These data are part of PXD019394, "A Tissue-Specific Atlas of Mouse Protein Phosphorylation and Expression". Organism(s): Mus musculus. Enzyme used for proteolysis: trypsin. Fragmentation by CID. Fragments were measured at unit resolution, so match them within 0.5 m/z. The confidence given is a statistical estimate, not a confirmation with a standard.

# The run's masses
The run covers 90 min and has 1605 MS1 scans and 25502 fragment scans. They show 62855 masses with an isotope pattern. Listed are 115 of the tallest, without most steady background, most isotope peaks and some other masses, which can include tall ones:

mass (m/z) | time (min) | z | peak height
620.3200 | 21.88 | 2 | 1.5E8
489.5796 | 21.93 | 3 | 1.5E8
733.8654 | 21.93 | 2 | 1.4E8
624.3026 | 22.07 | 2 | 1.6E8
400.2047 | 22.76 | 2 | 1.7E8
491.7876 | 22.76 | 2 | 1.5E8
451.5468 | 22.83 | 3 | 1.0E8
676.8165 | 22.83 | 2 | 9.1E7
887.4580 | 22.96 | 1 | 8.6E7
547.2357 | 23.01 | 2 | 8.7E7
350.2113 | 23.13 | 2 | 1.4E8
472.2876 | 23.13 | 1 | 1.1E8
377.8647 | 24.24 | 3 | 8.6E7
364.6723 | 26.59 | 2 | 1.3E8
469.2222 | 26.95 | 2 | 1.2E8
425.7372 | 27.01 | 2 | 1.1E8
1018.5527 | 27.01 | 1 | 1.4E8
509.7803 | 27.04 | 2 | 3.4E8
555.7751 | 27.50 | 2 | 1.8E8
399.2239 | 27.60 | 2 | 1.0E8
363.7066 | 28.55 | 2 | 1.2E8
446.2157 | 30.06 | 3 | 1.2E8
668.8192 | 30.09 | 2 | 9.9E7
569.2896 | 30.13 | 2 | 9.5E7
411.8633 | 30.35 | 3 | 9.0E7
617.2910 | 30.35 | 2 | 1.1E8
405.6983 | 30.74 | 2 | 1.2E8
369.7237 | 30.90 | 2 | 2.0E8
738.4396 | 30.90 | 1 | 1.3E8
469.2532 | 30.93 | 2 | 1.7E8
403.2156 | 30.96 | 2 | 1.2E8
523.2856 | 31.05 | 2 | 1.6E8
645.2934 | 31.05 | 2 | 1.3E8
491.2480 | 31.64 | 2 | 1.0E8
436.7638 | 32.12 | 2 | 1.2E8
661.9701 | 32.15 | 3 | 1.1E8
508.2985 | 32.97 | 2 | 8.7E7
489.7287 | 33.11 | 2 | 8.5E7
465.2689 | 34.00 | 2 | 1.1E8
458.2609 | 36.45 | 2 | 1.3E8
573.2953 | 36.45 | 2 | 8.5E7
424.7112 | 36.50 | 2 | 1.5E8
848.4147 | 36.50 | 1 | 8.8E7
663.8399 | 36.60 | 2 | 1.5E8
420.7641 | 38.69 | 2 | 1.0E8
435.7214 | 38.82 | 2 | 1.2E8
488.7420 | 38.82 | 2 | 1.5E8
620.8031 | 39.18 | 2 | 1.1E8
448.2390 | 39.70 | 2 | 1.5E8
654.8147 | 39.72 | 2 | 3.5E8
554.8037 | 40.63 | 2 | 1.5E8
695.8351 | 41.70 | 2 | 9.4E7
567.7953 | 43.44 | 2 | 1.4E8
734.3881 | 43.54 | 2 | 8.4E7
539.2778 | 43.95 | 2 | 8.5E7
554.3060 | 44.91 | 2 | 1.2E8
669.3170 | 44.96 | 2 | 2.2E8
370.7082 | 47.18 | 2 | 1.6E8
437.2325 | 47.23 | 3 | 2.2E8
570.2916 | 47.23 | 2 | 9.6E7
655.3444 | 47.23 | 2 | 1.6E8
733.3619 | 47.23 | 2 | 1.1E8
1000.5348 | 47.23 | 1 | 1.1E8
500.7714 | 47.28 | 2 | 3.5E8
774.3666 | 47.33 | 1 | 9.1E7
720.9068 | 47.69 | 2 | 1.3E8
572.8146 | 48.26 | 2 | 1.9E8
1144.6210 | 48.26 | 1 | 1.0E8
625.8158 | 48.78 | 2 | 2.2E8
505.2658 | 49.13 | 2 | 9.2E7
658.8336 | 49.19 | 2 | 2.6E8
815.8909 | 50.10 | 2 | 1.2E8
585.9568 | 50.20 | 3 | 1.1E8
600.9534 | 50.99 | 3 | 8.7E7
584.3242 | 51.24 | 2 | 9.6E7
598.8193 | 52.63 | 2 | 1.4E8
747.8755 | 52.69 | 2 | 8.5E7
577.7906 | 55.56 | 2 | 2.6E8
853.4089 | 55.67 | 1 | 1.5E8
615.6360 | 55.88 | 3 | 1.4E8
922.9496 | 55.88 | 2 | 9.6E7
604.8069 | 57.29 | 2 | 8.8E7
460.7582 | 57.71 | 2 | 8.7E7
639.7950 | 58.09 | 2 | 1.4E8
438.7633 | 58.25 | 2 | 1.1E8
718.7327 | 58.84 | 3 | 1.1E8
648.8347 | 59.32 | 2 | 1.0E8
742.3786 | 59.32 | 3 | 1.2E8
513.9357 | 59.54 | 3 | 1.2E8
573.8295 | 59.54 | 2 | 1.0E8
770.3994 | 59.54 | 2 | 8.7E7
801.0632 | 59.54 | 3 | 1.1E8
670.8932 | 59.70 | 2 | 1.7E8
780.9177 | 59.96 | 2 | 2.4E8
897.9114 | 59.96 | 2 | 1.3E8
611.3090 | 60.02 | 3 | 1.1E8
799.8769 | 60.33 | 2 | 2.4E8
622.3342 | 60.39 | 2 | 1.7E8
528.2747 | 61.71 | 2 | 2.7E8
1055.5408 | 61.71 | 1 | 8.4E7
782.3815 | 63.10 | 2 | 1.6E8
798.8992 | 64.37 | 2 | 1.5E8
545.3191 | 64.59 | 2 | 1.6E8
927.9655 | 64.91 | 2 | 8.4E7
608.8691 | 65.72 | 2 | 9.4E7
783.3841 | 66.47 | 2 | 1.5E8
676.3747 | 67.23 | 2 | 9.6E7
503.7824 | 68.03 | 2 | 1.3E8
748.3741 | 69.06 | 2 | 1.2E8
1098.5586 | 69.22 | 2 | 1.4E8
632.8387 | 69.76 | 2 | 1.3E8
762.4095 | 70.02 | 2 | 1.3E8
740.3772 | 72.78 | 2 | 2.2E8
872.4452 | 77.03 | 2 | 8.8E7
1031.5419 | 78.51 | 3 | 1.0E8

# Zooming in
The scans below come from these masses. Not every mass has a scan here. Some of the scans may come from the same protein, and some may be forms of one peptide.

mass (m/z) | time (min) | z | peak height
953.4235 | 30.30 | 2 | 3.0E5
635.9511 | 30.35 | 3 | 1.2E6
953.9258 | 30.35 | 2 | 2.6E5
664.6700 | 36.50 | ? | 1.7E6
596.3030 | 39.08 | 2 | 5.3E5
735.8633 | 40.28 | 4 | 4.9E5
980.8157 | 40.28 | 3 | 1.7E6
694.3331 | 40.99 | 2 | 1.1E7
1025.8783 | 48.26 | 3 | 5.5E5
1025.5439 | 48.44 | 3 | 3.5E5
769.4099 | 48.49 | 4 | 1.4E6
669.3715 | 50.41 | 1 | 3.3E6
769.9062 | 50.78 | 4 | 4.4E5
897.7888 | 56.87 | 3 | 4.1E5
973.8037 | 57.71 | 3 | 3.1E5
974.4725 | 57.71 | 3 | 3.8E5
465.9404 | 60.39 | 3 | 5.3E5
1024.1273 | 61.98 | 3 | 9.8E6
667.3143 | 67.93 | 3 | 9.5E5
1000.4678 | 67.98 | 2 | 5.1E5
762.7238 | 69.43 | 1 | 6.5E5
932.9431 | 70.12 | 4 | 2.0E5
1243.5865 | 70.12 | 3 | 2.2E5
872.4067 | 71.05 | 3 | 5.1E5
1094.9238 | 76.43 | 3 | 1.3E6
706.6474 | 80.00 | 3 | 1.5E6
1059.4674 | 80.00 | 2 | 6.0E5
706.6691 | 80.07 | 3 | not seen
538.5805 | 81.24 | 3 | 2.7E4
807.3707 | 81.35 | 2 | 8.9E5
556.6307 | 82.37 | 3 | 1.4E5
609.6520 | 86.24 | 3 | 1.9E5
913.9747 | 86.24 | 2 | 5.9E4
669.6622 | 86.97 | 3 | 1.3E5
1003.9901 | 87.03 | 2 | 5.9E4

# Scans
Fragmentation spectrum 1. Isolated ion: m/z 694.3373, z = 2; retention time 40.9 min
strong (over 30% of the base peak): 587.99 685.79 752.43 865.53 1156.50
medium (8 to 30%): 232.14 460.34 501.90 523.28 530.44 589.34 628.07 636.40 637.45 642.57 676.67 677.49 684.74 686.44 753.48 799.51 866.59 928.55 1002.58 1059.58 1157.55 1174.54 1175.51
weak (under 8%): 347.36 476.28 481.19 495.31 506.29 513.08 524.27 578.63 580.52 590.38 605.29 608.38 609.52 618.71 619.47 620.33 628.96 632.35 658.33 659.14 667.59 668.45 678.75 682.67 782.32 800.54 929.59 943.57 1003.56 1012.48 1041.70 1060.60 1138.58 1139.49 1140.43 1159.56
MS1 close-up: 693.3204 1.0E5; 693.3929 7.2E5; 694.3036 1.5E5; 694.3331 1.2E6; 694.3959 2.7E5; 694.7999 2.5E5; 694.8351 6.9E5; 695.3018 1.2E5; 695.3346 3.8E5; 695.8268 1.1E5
Proposed peptide: no peptide assigned

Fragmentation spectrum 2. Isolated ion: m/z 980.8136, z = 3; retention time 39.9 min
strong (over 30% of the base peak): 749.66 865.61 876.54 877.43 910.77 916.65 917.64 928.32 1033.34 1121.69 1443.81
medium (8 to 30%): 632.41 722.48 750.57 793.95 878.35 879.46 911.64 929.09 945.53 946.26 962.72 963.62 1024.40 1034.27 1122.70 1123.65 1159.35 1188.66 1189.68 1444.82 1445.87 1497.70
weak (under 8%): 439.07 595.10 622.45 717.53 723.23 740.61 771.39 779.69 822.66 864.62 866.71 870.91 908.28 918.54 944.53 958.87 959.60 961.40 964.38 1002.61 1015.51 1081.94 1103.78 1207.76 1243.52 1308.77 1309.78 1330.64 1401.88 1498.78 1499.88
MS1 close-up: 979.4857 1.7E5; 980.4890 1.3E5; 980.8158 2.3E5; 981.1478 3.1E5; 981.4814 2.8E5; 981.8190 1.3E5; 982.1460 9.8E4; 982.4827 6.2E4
Proposed peptide: RPTTPAPTPTTPPQPPDPSQPPPGPM[Oxidation]QH (0.90)
What each peak is: 595.10 [y11^2] | 722.48 [b14^2] | 749.66 [y14^2] | 822.66 [b8] | 876.54 [y8] | 877.43 [b17^2] | 910.77 [y17^2] | 916.65 [b18-18^2] | 1033.34 [b20^2] | 1081.94 [b21^2] | 1103.78 [b11-18] | 1121.69 [b11] | 1122.70 [b11+i] | 1159.35 [y22^2] | 1188.66 [y11] | 1443.81 [b14] | 1444.82 [b14+i] | 1497.70 [y14] | 1498.78 [y14+i]

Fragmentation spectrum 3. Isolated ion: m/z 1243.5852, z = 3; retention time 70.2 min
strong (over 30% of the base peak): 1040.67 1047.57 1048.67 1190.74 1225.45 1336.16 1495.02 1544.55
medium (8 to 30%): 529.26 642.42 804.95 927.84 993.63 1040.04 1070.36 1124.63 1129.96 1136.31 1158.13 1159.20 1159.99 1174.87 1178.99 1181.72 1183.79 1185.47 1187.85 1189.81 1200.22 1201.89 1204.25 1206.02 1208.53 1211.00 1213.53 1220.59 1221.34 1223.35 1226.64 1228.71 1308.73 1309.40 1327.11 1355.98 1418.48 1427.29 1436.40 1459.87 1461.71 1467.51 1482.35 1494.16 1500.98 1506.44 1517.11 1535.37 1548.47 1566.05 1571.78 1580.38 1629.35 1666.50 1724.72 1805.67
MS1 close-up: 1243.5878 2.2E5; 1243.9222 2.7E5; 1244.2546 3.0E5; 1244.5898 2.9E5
Proposed peptide: [Acetyl]-AETGAGISETVTETTVTETTVTETTEPENQSLTMK (0.90)
What each peak is: 529.26 [b6] | 642.42 [b7] | 804.95 [y14^2] | 1040.67 [b11-18] | 1047.57 [y9] | 1048.67 [y9+i] | 1221.34 [y22^2] | 1336.16 [y24^2] | 1436.40 [y26^2] | 1500.98 [y27^2] | 1544.55 [y28^2] | 1571.78 [b16-18] | 1629.35 [y30^2]

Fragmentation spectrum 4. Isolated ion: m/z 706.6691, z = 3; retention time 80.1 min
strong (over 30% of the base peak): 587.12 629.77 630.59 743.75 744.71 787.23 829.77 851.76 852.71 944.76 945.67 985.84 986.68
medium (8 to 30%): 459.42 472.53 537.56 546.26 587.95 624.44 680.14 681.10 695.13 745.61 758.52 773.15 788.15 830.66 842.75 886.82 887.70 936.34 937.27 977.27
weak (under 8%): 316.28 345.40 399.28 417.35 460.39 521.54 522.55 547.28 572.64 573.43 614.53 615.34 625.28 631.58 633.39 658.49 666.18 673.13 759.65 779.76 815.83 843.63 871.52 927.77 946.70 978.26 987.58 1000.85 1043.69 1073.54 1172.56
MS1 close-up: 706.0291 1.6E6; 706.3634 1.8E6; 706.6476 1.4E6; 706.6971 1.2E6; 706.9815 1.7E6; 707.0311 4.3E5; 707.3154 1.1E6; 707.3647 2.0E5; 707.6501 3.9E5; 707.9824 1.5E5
Proposed peptide: GRGTPSSSD[Methyl]SEPEGELGKEGK (0.70) / GR[Methyl]GTPSSSDSEPEGELGKEGK (0.10)
Localization is not certain.
What each peak is under the best match: 587.12 [y11^2 or b12^2] | 615.34 [a7] | 630.59 [y12^2] | 680.14 [b14^2] | 695.13 [y13^2] | 744.71 [b15^2] | 829.77 [b17^2] | 1043.69 [y10]

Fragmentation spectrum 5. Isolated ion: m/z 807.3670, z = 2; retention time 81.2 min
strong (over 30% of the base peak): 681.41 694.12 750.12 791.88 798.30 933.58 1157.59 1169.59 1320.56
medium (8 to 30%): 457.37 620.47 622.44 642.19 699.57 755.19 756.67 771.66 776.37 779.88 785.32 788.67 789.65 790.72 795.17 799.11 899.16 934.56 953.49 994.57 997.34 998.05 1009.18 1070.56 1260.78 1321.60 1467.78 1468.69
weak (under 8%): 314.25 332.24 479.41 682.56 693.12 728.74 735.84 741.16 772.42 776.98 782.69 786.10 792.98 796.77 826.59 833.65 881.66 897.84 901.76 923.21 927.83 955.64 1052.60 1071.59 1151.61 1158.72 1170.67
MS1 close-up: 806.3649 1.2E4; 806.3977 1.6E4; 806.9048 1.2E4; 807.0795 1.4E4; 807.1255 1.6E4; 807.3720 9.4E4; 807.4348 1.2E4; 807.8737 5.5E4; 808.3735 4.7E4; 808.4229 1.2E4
Proposed peptide: DTDIVDEAIYYFK with a sodium ion in place of a proton (+21.982 Da); the site is not settled (0.90)
What each peak is: 314.25 [b3-18] | 332.24 [b3] | 457.37 [y3] | 620.47 [y4] | 642.19 [y10^2] | 681.41 [b6] | 682.56 [b6+i] | 699.57 [y11^2] | 750.12 [y12^2] | 798.30 [p-18^2] | 933.58 [y7] | 934.56 [y7+i] | 994.57 [b9] | 1052.60 [y8-18] | 1070.56 [y8] | 1071.59 [y8+i] | 1151.61 [y9-18] | 1157.59 [b10] | 1158.72 [b10+i] | 1169.59 [y9] | 1170.67 [y9+i] | 1320.56 [b11] | 1321.60 [b11+i] | 1467.78 [b12] | 1468.69 [b12+i]

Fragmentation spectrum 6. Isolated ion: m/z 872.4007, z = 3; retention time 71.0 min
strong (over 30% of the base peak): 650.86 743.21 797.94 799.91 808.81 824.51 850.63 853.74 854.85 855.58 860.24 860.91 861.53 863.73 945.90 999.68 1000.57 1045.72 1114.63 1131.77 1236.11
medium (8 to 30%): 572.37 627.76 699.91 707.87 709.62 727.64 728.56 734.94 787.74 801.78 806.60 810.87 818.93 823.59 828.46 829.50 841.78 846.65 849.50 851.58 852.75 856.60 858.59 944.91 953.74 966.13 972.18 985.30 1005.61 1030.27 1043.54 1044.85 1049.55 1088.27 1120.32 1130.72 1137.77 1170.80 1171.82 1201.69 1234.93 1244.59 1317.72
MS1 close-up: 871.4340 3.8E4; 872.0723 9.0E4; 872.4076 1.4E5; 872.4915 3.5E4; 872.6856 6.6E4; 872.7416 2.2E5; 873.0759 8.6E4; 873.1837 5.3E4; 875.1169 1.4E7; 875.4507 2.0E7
Proposed peptide: KPDRDDWESGLN[Deamidated]AMEC[Carbamidomethyl]ALHLEK (0.55)
What each peak is: 707.87 [b12^2] | 743.21 [b13^2 or b19^3] | 787.74 [y14^2] | 808.81 [b14^2] | 953.74 [b16^2] | 999.68 [y8] | 1000.57 [y8+i] | 1045.72 [b18^2] | 1130.72 [y9] | 1170.80 [b20^2] | 1201.69 [y10]

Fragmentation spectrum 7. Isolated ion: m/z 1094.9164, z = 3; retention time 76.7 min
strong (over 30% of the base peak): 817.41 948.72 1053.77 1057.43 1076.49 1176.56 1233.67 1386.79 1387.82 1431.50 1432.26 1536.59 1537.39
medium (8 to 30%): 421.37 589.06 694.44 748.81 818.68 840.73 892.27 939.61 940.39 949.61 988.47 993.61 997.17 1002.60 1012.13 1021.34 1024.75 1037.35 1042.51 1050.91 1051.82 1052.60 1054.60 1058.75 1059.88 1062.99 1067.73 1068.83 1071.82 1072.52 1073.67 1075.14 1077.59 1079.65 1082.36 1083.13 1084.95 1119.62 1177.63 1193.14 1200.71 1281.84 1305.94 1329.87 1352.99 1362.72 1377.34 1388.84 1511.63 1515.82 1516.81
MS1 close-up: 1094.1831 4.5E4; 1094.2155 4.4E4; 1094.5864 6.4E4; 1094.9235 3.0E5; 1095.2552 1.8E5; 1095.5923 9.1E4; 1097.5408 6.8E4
Proposed peptide: LPPLPSLTSQPHQVLASEPIPFSDLQ[Deamidated]QVSR (0.25) / LPPLPSLTSQPHQVLASEPIPFSDLQQ[Deamidated]VSR (0.20) / LPPLPSLTSQPHQ[Deamidated]VLASEPIPFSDLQQVSR (0.20) / LPPLPSLTSQ[Deamidated]PHQVLASEPIPFSDLQQVSR (0.05)
Localization is not certain.
What each peak is under the best match: 421.37 [b4] | 694.44 [y12^2] | 840.73 [b16^2] | 939.61 [b18-18^2] | 948.72 [b18^2] | 997.17 [b19^2] | 1053.77 [b20^2] | 1057.43 [y29^3] | 1067.73 [y19-18^2] | 1076.49 [y19^2] | 1431.50 [y26^2] | 1511.63 [b28^2] | 1536.59 [y28^2]

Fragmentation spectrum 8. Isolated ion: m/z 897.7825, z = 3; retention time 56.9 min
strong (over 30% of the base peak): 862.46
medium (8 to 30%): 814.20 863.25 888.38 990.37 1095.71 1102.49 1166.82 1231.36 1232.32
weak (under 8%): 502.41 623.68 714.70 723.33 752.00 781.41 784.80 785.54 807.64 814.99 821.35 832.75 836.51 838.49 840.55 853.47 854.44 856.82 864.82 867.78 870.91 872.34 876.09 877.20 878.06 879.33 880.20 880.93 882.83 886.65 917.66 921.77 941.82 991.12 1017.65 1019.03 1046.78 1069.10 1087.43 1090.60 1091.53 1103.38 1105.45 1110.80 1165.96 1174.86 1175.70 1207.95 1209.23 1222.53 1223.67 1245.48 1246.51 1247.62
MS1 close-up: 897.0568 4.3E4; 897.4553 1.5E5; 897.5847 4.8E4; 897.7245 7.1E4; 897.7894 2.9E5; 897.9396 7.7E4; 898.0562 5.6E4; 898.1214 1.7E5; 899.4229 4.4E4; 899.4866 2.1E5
Proposed peptide: TQIQQ[Deamidated]LPEHIKEPMWETVPEEK (0.15) / TQ[Deamidated]IQQLPEHIKEPMWETVPEEK (0.15) / TQIQ[Deamidated]QLPEHIKEPMWETVPEEK (0.15) / TQIQQLPEHIKEPMWETVPEEK selected as M+1 (0.10)
What each peak is under the best match: 752.00 [y12^2] | 990.37 [y16^2] | 1095.71 [b18^2] | 1102.49 [y18-17^2 or y18-18^2] | 1231.36 [y20^2] | 1245.48 [y10] | 1246.51 [y10+i]

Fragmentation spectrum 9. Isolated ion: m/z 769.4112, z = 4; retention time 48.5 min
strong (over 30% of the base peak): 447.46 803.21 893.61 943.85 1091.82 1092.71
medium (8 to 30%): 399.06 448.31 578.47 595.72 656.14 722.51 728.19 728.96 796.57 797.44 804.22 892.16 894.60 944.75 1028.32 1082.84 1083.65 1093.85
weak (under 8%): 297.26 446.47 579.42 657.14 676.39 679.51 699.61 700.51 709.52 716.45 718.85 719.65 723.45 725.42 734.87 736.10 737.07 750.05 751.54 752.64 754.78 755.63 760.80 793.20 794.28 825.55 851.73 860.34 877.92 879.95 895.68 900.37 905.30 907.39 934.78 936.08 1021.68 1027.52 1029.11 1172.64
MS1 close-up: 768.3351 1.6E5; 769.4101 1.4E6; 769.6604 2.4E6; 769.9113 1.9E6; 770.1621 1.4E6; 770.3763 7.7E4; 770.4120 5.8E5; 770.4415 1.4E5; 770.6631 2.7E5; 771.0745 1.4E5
Proposed peptide: VSHYIINSSGPRPPVPPSPAQPPPGVSPSR (0.90)
What each peak is: 399.06 [y8^2] | 446.47 [y4] | 447.46 [y9^2] | 578.47 [b11^2] | 595.72 [y12^2] | 699.61 [y7] | 736.10 [y15^2] | 796.57 [y8] | 803.21 [b15^2] | 851.73 [b16^2] | 893.61 [y9] | 894.60 [y9+i] | 943.85 [b18^2] | 1021.68 [y10] | 1082.84 [b21-18^2] | 1091.82 [b21^2]

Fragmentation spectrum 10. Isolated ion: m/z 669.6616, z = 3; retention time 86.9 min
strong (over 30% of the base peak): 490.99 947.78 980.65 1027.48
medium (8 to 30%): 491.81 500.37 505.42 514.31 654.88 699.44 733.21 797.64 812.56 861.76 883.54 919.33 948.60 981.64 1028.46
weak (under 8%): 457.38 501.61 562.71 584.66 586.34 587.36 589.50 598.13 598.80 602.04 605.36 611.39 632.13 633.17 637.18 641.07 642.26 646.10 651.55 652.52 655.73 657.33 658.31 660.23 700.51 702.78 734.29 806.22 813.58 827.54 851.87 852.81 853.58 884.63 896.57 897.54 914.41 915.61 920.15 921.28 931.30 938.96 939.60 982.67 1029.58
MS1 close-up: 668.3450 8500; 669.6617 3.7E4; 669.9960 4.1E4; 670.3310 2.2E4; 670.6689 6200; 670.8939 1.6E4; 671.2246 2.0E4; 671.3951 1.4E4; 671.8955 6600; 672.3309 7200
Proposed peptide: IGDQEFDSLPALLEFYK plus a sodium ion in place of a proton (+21.982 Da), site not determined (0.90)
What each peak is: 457.38 [y3] | 490.99 [y8^2] | 505.42 [b9-18^2] | 514.31 [b9^2] | 586.34 [y4] | 587.36 [y4+i] | 654.88 [b12^2] | 699.44 [y5] | 700.51 [y5+i] | 733.21 [y12^2] | 797.64 [y13^2] | 812.56 [y6] | 813.58 [y6+i] | 861.76 [y14^2] | 883.54 [y7] | 884.63 [y7+i] | 914.41 [b8] | 915.61 [b8+i] | 919.33 [y15^2] | 947.78 [y16^2] | 980.65 [y8] | 981.64 [y8+i] | 1027.48 [b9] | 1028.46 [b9+i]

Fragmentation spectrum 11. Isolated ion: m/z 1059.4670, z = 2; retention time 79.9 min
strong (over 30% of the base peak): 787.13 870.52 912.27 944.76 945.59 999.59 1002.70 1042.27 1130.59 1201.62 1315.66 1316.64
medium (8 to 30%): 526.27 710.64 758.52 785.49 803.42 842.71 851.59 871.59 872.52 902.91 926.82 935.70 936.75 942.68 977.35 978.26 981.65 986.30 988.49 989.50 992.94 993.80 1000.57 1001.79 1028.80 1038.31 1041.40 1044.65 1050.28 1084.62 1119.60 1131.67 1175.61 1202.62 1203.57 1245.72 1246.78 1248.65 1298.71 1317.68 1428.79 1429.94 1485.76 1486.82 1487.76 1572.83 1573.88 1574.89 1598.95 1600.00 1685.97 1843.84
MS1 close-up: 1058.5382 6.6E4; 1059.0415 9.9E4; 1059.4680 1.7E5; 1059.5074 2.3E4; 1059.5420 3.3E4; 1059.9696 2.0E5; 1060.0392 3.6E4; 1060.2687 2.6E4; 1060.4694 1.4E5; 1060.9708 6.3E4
Proposed peptide: DDWESGLNAMEC[Carbamidomethyl]ALHLEK (0.99)
What each peak is: 526.27 [y4] | 787.13 [y14^2] | 803.42 [b7] | 851.59 [y15^2] | 870.52 [y7] | 871.59 [y7+i] | 944.76 [y16^2] | 988.49 [b9] | 989.50 [b9+i] | 999.59 [y8] | 1000.57 [y8+i] | 1119.60 [b10] | 1130.59 [y9] | 1131.67 [y9+i] | 1201.62 [y10] | 1202.62 [y10+i] | 1248.65 [b11] | 1315.66 [y11] | 1316.64 [y11+i] | 1428.79 [y12] | 1485.76 [y13] | 1486.82 [y13+i] | 1572.83 [y14]

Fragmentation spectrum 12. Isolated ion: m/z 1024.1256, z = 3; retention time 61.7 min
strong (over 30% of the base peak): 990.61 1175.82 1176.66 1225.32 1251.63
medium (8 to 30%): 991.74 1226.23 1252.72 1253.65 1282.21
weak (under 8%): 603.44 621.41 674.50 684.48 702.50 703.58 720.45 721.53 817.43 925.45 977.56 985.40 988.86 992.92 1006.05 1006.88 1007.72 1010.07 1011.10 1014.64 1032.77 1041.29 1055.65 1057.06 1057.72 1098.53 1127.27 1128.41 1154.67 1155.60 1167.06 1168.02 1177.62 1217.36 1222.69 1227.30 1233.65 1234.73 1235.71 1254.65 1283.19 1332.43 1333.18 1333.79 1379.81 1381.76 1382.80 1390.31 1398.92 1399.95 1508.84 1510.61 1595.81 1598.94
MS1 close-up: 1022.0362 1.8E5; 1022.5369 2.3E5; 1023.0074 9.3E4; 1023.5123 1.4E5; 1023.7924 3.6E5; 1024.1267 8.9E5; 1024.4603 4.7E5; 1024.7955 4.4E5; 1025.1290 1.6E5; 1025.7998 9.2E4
Proposed peptide: YDGATIVPGDQGADYQ[Deamidated]HFIQQC[Carbamidomethyl]TDDVR (0.35) / YDGATIVPGDQGADYQHFIQ[Deamidated]QC[Carbamidomethyl]TDDVR (0.25) / YDGATIVPGDQGADYQHFIQQ[Deamidated]C[Carbamidomethyl]TDDVR (0.20) / YDGATIVPGDQGADYQHFIQQC[Carbamidomethyl]TDDVR selected as M+1 (0.10)
What each peak is under the best match: 720.45 [b7] | 721.53 [b7+i] | 1167.06 [y20-18^2] | 1175.82 [y20^2] | 1225.32 [y21^2 or b22-17^2] | 1233.65 [b22^2] | 1282.21 [y22^2]

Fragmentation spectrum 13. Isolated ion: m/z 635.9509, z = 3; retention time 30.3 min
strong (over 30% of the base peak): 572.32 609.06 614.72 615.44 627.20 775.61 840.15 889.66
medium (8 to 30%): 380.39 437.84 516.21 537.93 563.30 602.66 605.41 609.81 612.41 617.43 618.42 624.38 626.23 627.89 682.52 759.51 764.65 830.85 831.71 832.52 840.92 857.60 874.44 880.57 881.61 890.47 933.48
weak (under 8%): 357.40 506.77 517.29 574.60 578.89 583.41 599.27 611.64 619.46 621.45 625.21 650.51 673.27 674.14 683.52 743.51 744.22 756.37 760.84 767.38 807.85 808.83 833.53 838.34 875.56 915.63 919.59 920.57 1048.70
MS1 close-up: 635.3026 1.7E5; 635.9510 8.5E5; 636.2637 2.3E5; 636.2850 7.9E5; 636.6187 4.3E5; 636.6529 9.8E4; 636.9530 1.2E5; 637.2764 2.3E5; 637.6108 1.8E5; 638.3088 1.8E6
Proposed peptide: KVEWSSDTVDNEHM[Oxidation]GR (0.99)
What each peak is: 357.40 [b3] | 380.39 [y6^2] | 437.84 [y7^2] | 516.21 [y4] | 517.29 [y4+i] | 537.93 [y9^2] | 612.41 [b5-18] | 682.52 [y12^2] | 759.51 [y6] | 764.65 [b13^2] | 775.61 [y13^2] | 830.85 [y14-18^2] | 840.15 [y14^2] | 857.60 [b15-18^2] | 874.44 [y7] | 875.56 [y7+i] | 880.57 [y15-18^2] | 889.66 [y15^2] | 933.48 [b8]

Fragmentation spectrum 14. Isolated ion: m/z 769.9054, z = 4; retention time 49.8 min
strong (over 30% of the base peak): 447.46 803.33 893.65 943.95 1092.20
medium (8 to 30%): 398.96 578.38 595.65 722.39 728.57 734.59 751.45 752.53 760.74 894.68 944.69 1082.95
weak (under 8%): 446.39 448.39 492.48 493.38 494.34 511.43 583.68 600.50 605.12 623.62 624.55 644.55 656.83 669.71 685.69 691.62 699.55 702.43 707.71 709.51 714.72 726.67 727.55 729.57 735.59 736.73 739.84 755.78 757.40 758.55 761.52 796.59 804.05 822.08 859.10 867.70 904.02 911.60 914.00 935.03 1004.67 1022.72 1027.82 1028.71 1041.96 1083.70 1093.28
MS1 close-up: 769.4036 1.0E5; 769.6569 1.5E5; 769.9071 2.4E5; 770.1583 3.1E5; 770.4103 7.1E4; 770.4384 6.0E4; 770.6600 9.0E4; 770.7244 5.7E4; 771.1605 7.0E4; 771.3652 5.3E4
Proposed peptide: VSHYIIN[Deamidated]SSGPRPPVPPSPAQPPPGVSPSR selected as M+1 (0.30) / VSHYIIN[Deamidated]SSGPRPPVPPSPAQ[Deamidated]PPPGVSPSR (0.25) / VSHYIINSSGPRPPVPPSPAQ[Deamidated]PPPGVSPSR selected as M+1 (0.20) / VSHYIINSSGPR[Deamidated]PPVPPSPAQ[Deamidated]PPPGVSPSR (0.05)
What each peak is under the best match: 398.96 [y8^2] | 446.39 [y4] | 447.46 [y9^2] | 595.65 [y12^2] | 600.50 [b5] | 699.55 [y7] | 728.57 [b21^3] | 796.59 [y8] | 803.33 [b15^2] | 893.65 [y9] | 894.68 [y9+i] | 943.95 [b18^2] | 1092.20 [b21^2]

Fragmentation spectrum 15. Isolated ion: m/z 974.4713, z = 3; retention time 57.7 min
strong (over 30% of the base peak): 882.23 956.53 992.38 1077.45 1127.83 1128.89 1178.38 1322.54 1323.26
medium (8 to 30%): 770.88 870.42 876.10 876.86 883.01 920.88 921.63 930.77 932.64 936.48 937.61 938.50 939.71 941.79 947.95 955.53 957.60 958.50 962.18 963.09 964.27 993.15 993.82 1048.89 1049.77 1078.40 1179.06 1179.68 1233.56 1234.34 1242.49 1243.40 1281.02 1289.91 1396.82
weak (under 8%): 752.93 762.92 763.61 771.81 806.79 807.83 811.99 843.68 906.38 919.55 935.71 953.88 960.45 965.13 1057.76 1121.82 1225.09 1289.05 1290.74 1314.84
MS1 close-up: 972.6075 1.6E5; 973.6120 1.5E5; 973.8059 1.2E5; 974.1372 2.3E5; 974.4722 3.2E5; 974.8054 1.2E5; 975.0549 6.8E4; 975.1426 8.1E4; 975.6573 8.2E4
Proposed peptide: LYC[Carbamidomethyl]QTTGLGGSAVAGHSSDQIEN[Deamidated]MVPVK selected as M+1 (0.75) / LYC[Carbamidomethyl]QTTGLGGSAVAGHSSDQ[Deamidated]IENMVPVK selected as M+1 (0.10)
What each peak is under the best match: 806.79 [y15^2] | 882.23 [y26^3] | 919.55 [b8-18] | 935.71 [y18^2] | 937.61 [b8] | 938.50 [b8+i] | 992.38 [y20^2] | 1048.89 [y21^2] | 1077.45 [y22^2] | 1127.83 [y23^2] | 1178.38 [y24^2] | 1242.49 [y25^2 or y11-18] | 1289.91 [b25^2] | 1322.54 [y26^2]

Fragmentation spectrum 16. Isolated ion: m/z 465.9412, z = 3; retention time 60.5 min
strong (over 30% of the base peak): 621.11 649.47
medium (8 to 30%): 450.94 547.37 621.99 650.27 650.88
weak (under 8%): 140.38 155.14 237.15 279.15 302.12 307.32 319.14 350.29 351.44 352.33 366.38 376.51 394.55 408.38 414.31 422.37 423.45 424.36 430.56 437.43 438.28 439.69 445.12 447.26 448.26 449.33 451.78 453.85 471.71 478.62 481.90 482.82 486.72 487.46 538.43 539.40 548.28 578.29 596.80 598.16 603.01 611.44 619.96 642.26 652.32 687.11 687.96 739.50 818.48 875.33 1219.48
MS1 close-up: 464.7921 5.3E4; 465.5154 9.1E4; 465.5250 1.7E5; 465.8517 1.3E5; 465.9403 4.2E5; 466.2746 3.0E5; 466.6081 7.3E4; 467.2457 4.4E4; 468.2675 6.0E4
Proposed peptide: unknown

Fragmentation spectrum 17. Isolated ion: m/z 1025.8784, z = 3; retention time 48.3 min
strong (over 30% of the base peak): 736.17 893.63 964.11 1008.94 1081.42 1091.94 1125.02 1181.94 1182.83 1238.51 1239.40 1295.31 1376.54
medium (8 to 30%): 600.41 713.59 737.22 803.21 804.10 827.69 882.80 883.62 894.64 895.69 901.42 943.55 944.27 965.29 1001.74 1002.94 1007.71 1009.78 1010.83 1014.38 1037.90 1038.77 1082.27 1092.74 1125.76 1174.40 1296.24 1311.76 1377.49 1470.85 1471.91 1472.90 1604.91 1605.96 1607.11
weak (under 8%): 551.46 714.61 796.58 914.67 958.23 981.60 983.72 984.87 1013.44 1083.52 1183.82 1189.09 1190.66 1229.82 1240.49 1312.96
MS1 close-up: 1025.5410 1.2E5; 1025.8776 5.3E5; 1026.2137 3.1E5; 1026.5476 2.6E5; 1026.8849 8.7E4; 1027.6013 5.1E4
Against scan 9, the neutral mass is about 1.00 Da heavier. Recurring here: that scan's b15^2, b18^2, b21^2, y8, y9 and y15^2.
Proposed peptide: VSHYIINSSGPRPPVPPSPAQ[Deamidated]PPPGVSPSR (0.85)
What each peak is: 600.41 [b5] | 713.59 [b6] | 736.17 [y15^2] | 796.58 [y8] | 803.21 [b15^2] | 827.69 [b7] | 893.63 [y9] | 894.64 [y9+i] | 914.67 [b8] | 943.55 [b18^2] | 964.11 [y28^3] | 1001.74 [b9] | 1002.94 [b9+i] | 1081.42 [y22^2] | 1091.94 [b21^2] | 1125.02 [y23^2] | 1181.94 [y24^2] | 1189.09 [b23^2] | 1190.66 [y12] | 1295.31 [y26^2] | 1311.76 [b12] | 1312.96 [b12+i] | 1376.54 [y27^2] | 1604.91 [b15] | 1605.96 [b15+i]

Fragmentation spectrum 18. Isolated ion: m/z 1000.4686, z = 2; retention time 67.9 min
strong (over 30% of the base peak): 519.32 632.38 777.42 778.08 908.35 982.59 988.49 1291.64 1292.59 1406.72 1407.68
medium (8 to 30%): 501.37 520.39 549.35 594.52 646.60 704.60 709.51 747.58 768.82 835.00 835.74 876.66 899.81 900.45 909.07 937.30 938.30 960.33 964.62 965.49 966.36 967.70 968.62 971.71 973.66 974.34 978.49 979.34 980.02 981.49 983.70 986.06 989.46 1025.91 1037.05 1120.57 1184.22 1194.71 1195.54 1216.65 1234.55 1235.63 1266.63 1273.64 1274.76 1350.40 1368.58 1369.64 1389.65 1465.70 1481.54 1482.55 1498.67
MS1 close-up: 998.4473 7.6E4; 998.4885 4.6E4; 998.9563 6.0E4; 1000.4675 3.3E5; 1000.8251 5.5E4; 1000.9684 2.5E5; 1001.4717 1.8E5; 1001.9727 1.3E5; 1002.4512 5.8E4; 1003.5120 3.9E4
Proposed peptide: ALFDFN[Deamidated]GNDEEDLPFKK (0.99)
What each peak is: 501.37 [y4-18] | 519.32 [y4] | 520.39 [y4+i] | 632.38 [y5] | 747.58 [y6] | 777.42 [y13^2] | 835.00 [y14^2] | 908.35 [y15^2] | 978.49 [b9-17] | 979.34 [b9-17+i] | 988.49 [y8-17] | 989.46 [y8-17+i] | 1120.57 [y9] | 1216.65 [y10-18] | 1234.55 [y10] | 1235.63 [y10+i] | 1273.64 [y11-18] | 1291.64 [y11] | 1292.59 [y11+i] | 1368.58 [b12] | 1369.64 [b12+i] | 1389.65 [y12-17] | 1406.72 [y12] | 1407.68 [y12+i] | 1481.54 [b13] | 1482.55 [b13+i]

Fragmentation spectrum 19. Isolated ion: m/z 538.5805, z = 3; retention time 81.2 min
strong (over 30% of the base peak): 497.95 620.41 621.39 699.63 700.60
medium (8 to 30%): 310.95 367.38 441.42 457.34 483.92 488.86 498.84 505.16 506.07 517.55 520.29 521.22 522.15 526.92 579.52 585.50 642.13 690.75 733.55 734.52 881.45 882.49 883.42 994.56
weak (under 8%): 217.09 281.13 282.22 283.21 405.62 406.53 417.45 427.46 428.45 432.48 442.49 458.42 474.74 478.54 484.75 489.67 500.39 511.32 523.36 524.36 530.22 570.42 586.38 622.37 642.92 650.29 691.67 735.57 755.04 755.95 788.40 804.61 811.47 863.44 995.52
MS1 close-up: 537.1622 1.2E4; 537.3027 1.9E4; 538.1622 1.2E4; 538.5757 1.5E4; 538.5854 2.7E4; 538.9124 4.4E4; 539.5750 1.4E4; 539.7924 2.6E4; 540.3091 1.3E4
The same neutral mass as scan 5, in a different charge state and at about the same time. The peaks in common include that scan's b9, y3, y4, y10^2 and y11^2.
Proposed peptide: DTDIVDEAIYYFK with a sodium ion in place of a proton (+21.982 Da); the site is not settled (0.90)
What each peak is: 217.09 [b2] | 310.95 [y4^2] | 367.38 [y5^2] | 441.42 [b8^2] | 457.34 [y3] | 458.42 [y3+i] | 488.86 [b9-18^2] | 497.95 [b9^2] | 526.92 [y8-18^2] | 579.52 [b10^2] | 585.50 [y9^2] | 620.41 [y4] | 621.39 [y4+i] | 642.13 [y10^2] | 699.63 [y11^2] | 733.55 [y5] | 734.52 [b12^2] | 804.61 [y6] | 863.44 [b8-18] | 881.45 [b8] | 882.49 [b8+i] | 994.56 [b9] | 995.52 [b9+i]

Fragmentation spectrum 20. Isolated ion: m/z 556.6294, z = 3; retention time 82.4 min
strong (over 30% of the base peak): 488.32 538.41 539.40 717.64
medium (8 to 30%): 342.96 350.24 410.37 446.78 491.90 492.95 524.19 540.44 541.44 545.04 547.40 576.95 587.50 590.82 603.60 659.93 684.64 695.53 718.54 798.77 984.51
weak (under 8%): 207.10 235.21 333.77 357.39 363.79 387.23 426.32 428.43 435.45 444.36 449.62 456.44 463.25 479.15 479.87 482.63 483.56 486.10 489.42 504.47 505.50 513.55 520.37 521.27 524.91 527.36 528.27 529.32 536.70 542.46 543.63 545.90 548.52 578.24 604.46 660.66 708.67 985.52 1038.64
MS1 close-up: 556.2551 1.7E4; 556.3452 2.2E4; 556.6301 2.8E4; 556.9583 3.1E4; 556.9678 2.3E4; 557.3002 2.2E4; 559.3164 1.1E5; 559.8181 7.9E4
Proposed peptide: not identified

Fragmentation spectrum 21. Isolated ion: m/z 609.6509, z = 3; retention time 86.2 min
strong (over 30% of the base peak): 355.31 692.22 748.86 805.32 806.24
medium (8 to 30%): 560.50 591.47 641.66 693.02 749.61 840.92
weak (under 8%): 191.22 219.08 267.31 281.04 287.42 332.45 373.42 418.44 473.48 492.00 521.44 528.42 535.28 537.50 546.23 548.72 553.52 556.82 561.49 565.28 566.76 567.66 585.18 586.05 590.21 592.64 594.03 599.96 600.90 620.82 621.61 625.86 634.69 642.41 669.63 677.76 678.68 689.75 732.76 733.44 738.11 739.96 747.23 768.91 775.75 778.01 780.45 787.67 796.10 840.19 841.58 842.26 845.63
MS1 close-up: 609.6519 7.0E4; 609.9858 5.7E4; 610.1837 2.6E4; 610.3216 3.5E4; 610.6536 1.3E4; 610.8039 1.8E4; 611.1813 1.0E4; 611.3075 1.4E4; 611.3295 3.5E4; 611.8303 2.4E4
Proposed peptide: FALITWIGEDVSGLQR and a sodium ion in place of a proton (+21.982 Da), position not fixed by the fragments (0.90)
What each peak is: 191.22 [a2] | 332.45 [b3] | 473.48 [y4] | 492.00 [y9^2] | 560.50 [y5] | 561.49 [y5+i] | 641.66 [y11^2] | 692.22 [y12^2] | 748.86 [y13^2] | 805.32 [y14^2] | 840.92 [y15^2] | 845.63 [b7]

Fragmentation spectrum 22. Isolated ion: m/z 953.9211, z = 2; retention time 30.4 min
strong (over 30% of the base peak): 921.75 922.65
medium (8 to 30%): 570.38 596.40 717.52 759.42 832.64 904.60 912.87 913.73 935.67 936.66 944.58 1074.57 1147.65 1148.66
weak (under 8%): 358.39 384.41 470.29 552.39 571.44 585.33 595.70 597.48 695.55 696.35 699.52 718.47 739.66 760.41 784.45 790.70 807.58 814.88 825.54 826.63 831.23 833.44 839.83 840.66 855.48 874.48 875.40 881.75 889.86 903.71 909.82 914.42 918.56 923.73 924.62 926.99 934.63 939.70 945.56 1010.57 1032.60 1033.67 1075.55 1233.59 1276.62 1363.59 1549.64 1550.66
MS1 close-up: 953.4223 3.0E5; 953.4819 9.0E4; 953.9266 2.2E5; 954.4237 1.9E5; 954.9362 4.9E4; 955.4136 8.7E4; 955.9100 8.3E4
Proposed peptide: KVEWSSDTVDNEHM[Oxidation]GR selected as M+1 (0.98)
What each peak is: 699.52 [b6-18] | 717.52 [b6] | 718.47 [b6+i] | 759.42 [y6] | 760.41 [y6+i] | 832.64 [b7] | 833.44 [b7+i] | 874.48 [y7] | 875.40 [y7+i] | 944.58 [p-18^2] | 1032.60 [b9] | 1074.57 [y9] | 1075.55 [y9+i] | 1147.65 [b10] | 1148.66 [b10+i] | 1276.62 [y11] | 1363.59 [y12]

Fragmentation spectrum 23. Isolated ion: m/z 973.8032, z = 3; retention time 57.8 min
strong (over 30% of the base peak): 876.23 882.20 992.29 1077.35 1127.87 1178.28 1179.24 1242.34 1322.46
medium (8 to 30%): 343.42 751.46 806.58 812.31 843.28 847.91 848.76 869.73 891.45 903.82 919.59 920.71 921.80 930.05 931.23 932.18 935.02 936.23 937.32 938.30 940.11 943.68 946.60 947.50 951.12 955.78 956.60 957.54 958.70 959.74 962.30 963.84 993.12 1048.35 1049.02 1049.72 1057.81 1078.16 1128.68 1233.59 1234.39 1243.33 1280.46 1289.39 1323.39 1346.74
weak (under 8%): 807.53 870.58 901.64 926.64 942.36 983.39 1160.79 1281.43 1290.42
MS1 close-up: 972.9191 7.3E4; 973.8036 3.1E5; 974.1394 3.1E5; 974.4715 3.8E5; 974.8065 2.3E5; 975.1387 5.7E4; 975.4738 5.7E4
Proposed peptide: LYC[Carbamidomethyl]QTTGLGGSAVAGHSSDQIENMVPVK (0.99)
What each peak is: 343.42 [y3] | 806.58 [y15^2] | 882.20 [y26^3] | 891.45 [y17^2] | 935.02 [y18^2] | 936.23 [y27^3] | 963.84 [y19^2] | 992.29 [y20^2] | 1049.02 [y21^2] | 1057.81 [y9] | 1077.35 [y22^2] | 1127.87 [y23^2] | 1178.28 [y24^2] | 1242.34 [y25^2] | 1289.39 [b25^2] | 1322.46 [y26^2] | 1346.74 [y12]

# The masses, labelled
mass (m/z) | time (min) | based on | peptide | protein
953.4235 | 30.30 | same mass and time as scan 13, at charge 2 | KVEWSSDTVDNEHM[Oxidation]GR | Ppp1r11
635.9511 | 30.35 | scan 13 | KVEWSSDTVDNEHM[Oxidation]GR | Ppp1r11
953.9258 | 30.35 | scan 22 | KVEWSSDTVDNEHM[Oxidation]GR selected as M+1 | Ppp1r11
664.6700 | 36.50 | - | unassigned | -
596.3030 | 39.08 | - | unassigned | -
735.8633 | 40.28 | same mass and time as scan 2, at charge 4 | RPTTPAPTPTTPPQPPDPSQPPPGPM[Oxidation]QH | Ppp1r11
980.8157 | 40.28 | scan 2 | RPTTPAPTPTTPPQPPDPSQPPPGPM[Oxidation]QH | Ppp1r11
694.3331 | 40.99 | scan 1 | unassigned | -
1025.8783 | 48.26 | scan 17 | VSHYIINSSGPRPPVPPSPAQ[Deamidated]PPPGVSPSR | Crk
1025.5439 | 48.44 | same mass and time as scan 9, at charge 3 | VSHYIINSSGPRPPVPPSPAQPPPGVSPSR | Crk
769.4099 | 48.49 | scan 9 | VSHYIINSSGPRPPVPPSPAQPPPGVSPSR | Crk
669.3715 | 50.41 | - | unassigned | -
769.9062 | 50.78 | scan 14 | VSHYIIN[Deamidated]SSGPRPPVPPSPAQPPPGVSPSR selected as M+1 (modification uncertain) | Crk
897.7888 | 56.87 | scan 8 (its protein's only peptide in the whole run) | TQIQQ[Deamidated]LPEHIKEPMWETVPEEK (only a guess) | Mrps10, if the peptide is right (rests on one peptide)
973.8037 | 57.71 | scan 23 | LYC[Carbamidomethyl]QTTGLGGSAVAGHSSDQIENMVPVK | Cox11
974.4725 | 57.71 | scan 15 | LYC[Carbamidomethyl]QTTGLGGSAVAGHSSDQIEN[Deamidated]MVPVK selected as M+1 (uncertain) | Cox11
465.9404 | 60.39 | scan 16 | unassigned | -
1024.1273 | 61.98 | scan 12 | YDGATIVPGDQGADYQ[Deamidated]HFIQQC[Carbamidomethyl]TDDVR (modification uncertain) | Cotl1
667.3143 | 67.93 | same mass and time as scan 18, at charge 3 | ALFDFN[Deamidated]GNDEEDLPFKK | Crk
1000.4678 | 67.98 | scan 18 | ALFDFN[Deamidated]GNDEEDLPFKK | Crk
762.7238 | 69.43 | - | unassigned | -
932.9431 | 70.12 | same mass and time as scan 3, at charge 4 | [Acetyl]-AETGAGISETVTETTVTETTVTETTEPENQSLTMK | a variant or close relative of Ppp1r11
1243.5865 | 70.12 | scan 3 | [Acetyl]-AETGAGISETVTETTVTETTVTETTEPENQSLTMK | a variant or close relative of Ppp1r11
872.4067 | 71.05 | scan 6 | KPDRDDWESGLN[Deamidated]AMEC[Carbamidomethyl]ALHLEK (uncertain) | Fth1, if the peptide is right
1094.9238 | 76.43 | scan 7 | LPPLPSLTSQPHQVLASEPIPFSDLQ[Deamidated]QVSR (only a guess) | Lamtor1, if the peptide is right
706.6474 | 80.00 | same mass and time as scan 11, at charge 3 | DDWESGLNAMEC[Carbamidomethyl]ALHLEK | Fth1
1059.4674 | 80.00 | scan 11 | DDWESGLNAMEC[Carbamidomethyl]ALHLEK | Fth1
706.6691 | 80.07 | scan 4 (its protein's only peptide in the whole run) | GRGTPSSSD[Methyl]SEPEGELGKEGK (site uncertain) | Hdgfl2 (rests on one peptide)
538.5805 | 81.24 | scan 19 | DTDIVDEAIYYFK with a sodium ion in place of a proton (+21.982 Da); the site is not settled | Arpc3
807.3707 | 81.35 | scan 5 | DTDIVDEAIYYFK + a sodium ion in place of a proton (+21.982 Da) (site open) | Arpc3
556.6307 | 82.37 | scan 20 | unassigned | -
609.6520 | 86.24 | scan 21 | FALITWIGEDVSGLQR with a sodium ion in place of a proton (+21.982 Da) (unlocalised) | Cotl1
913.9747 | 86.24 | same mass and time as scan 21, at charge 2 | FALITWIGEDVSGLQR with a sodium ion in place of a proton (+21.982 Da) (unlocalised) | Cotl1
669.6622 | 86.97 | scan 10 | IGDQEFDSLPALLEFYK with a sodium ion in place of a proton (+21.982 Da); the site is not settled | Crk
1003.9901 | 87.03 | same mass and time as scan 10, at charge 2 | IGDQEFDSLPALLEFYK and a sodium ion in place of a proton (+21.982 Da), position not fixed by the fragments | Crk

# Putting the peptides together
- Scans 2, 3, 13 and 22: 3 peptides of E3 ubiquitin-protein ligase PPP1R11 (Ppp1r11, Q8K1L5) or of its close relatives.
- Scans 9, 10, 14, 17 and 18: 3 peptides of Adapter molecule crk (Crk, Q64010). These scans cover residues 57-86, 89-105 and 139-155 of its 304 residues.
- Scans 12 and 21: 2 peptides of Coactosin-like protein (Cotl1, Q9CQI6). These scans cover residues 31-57 and 76-91 of its 142 residues.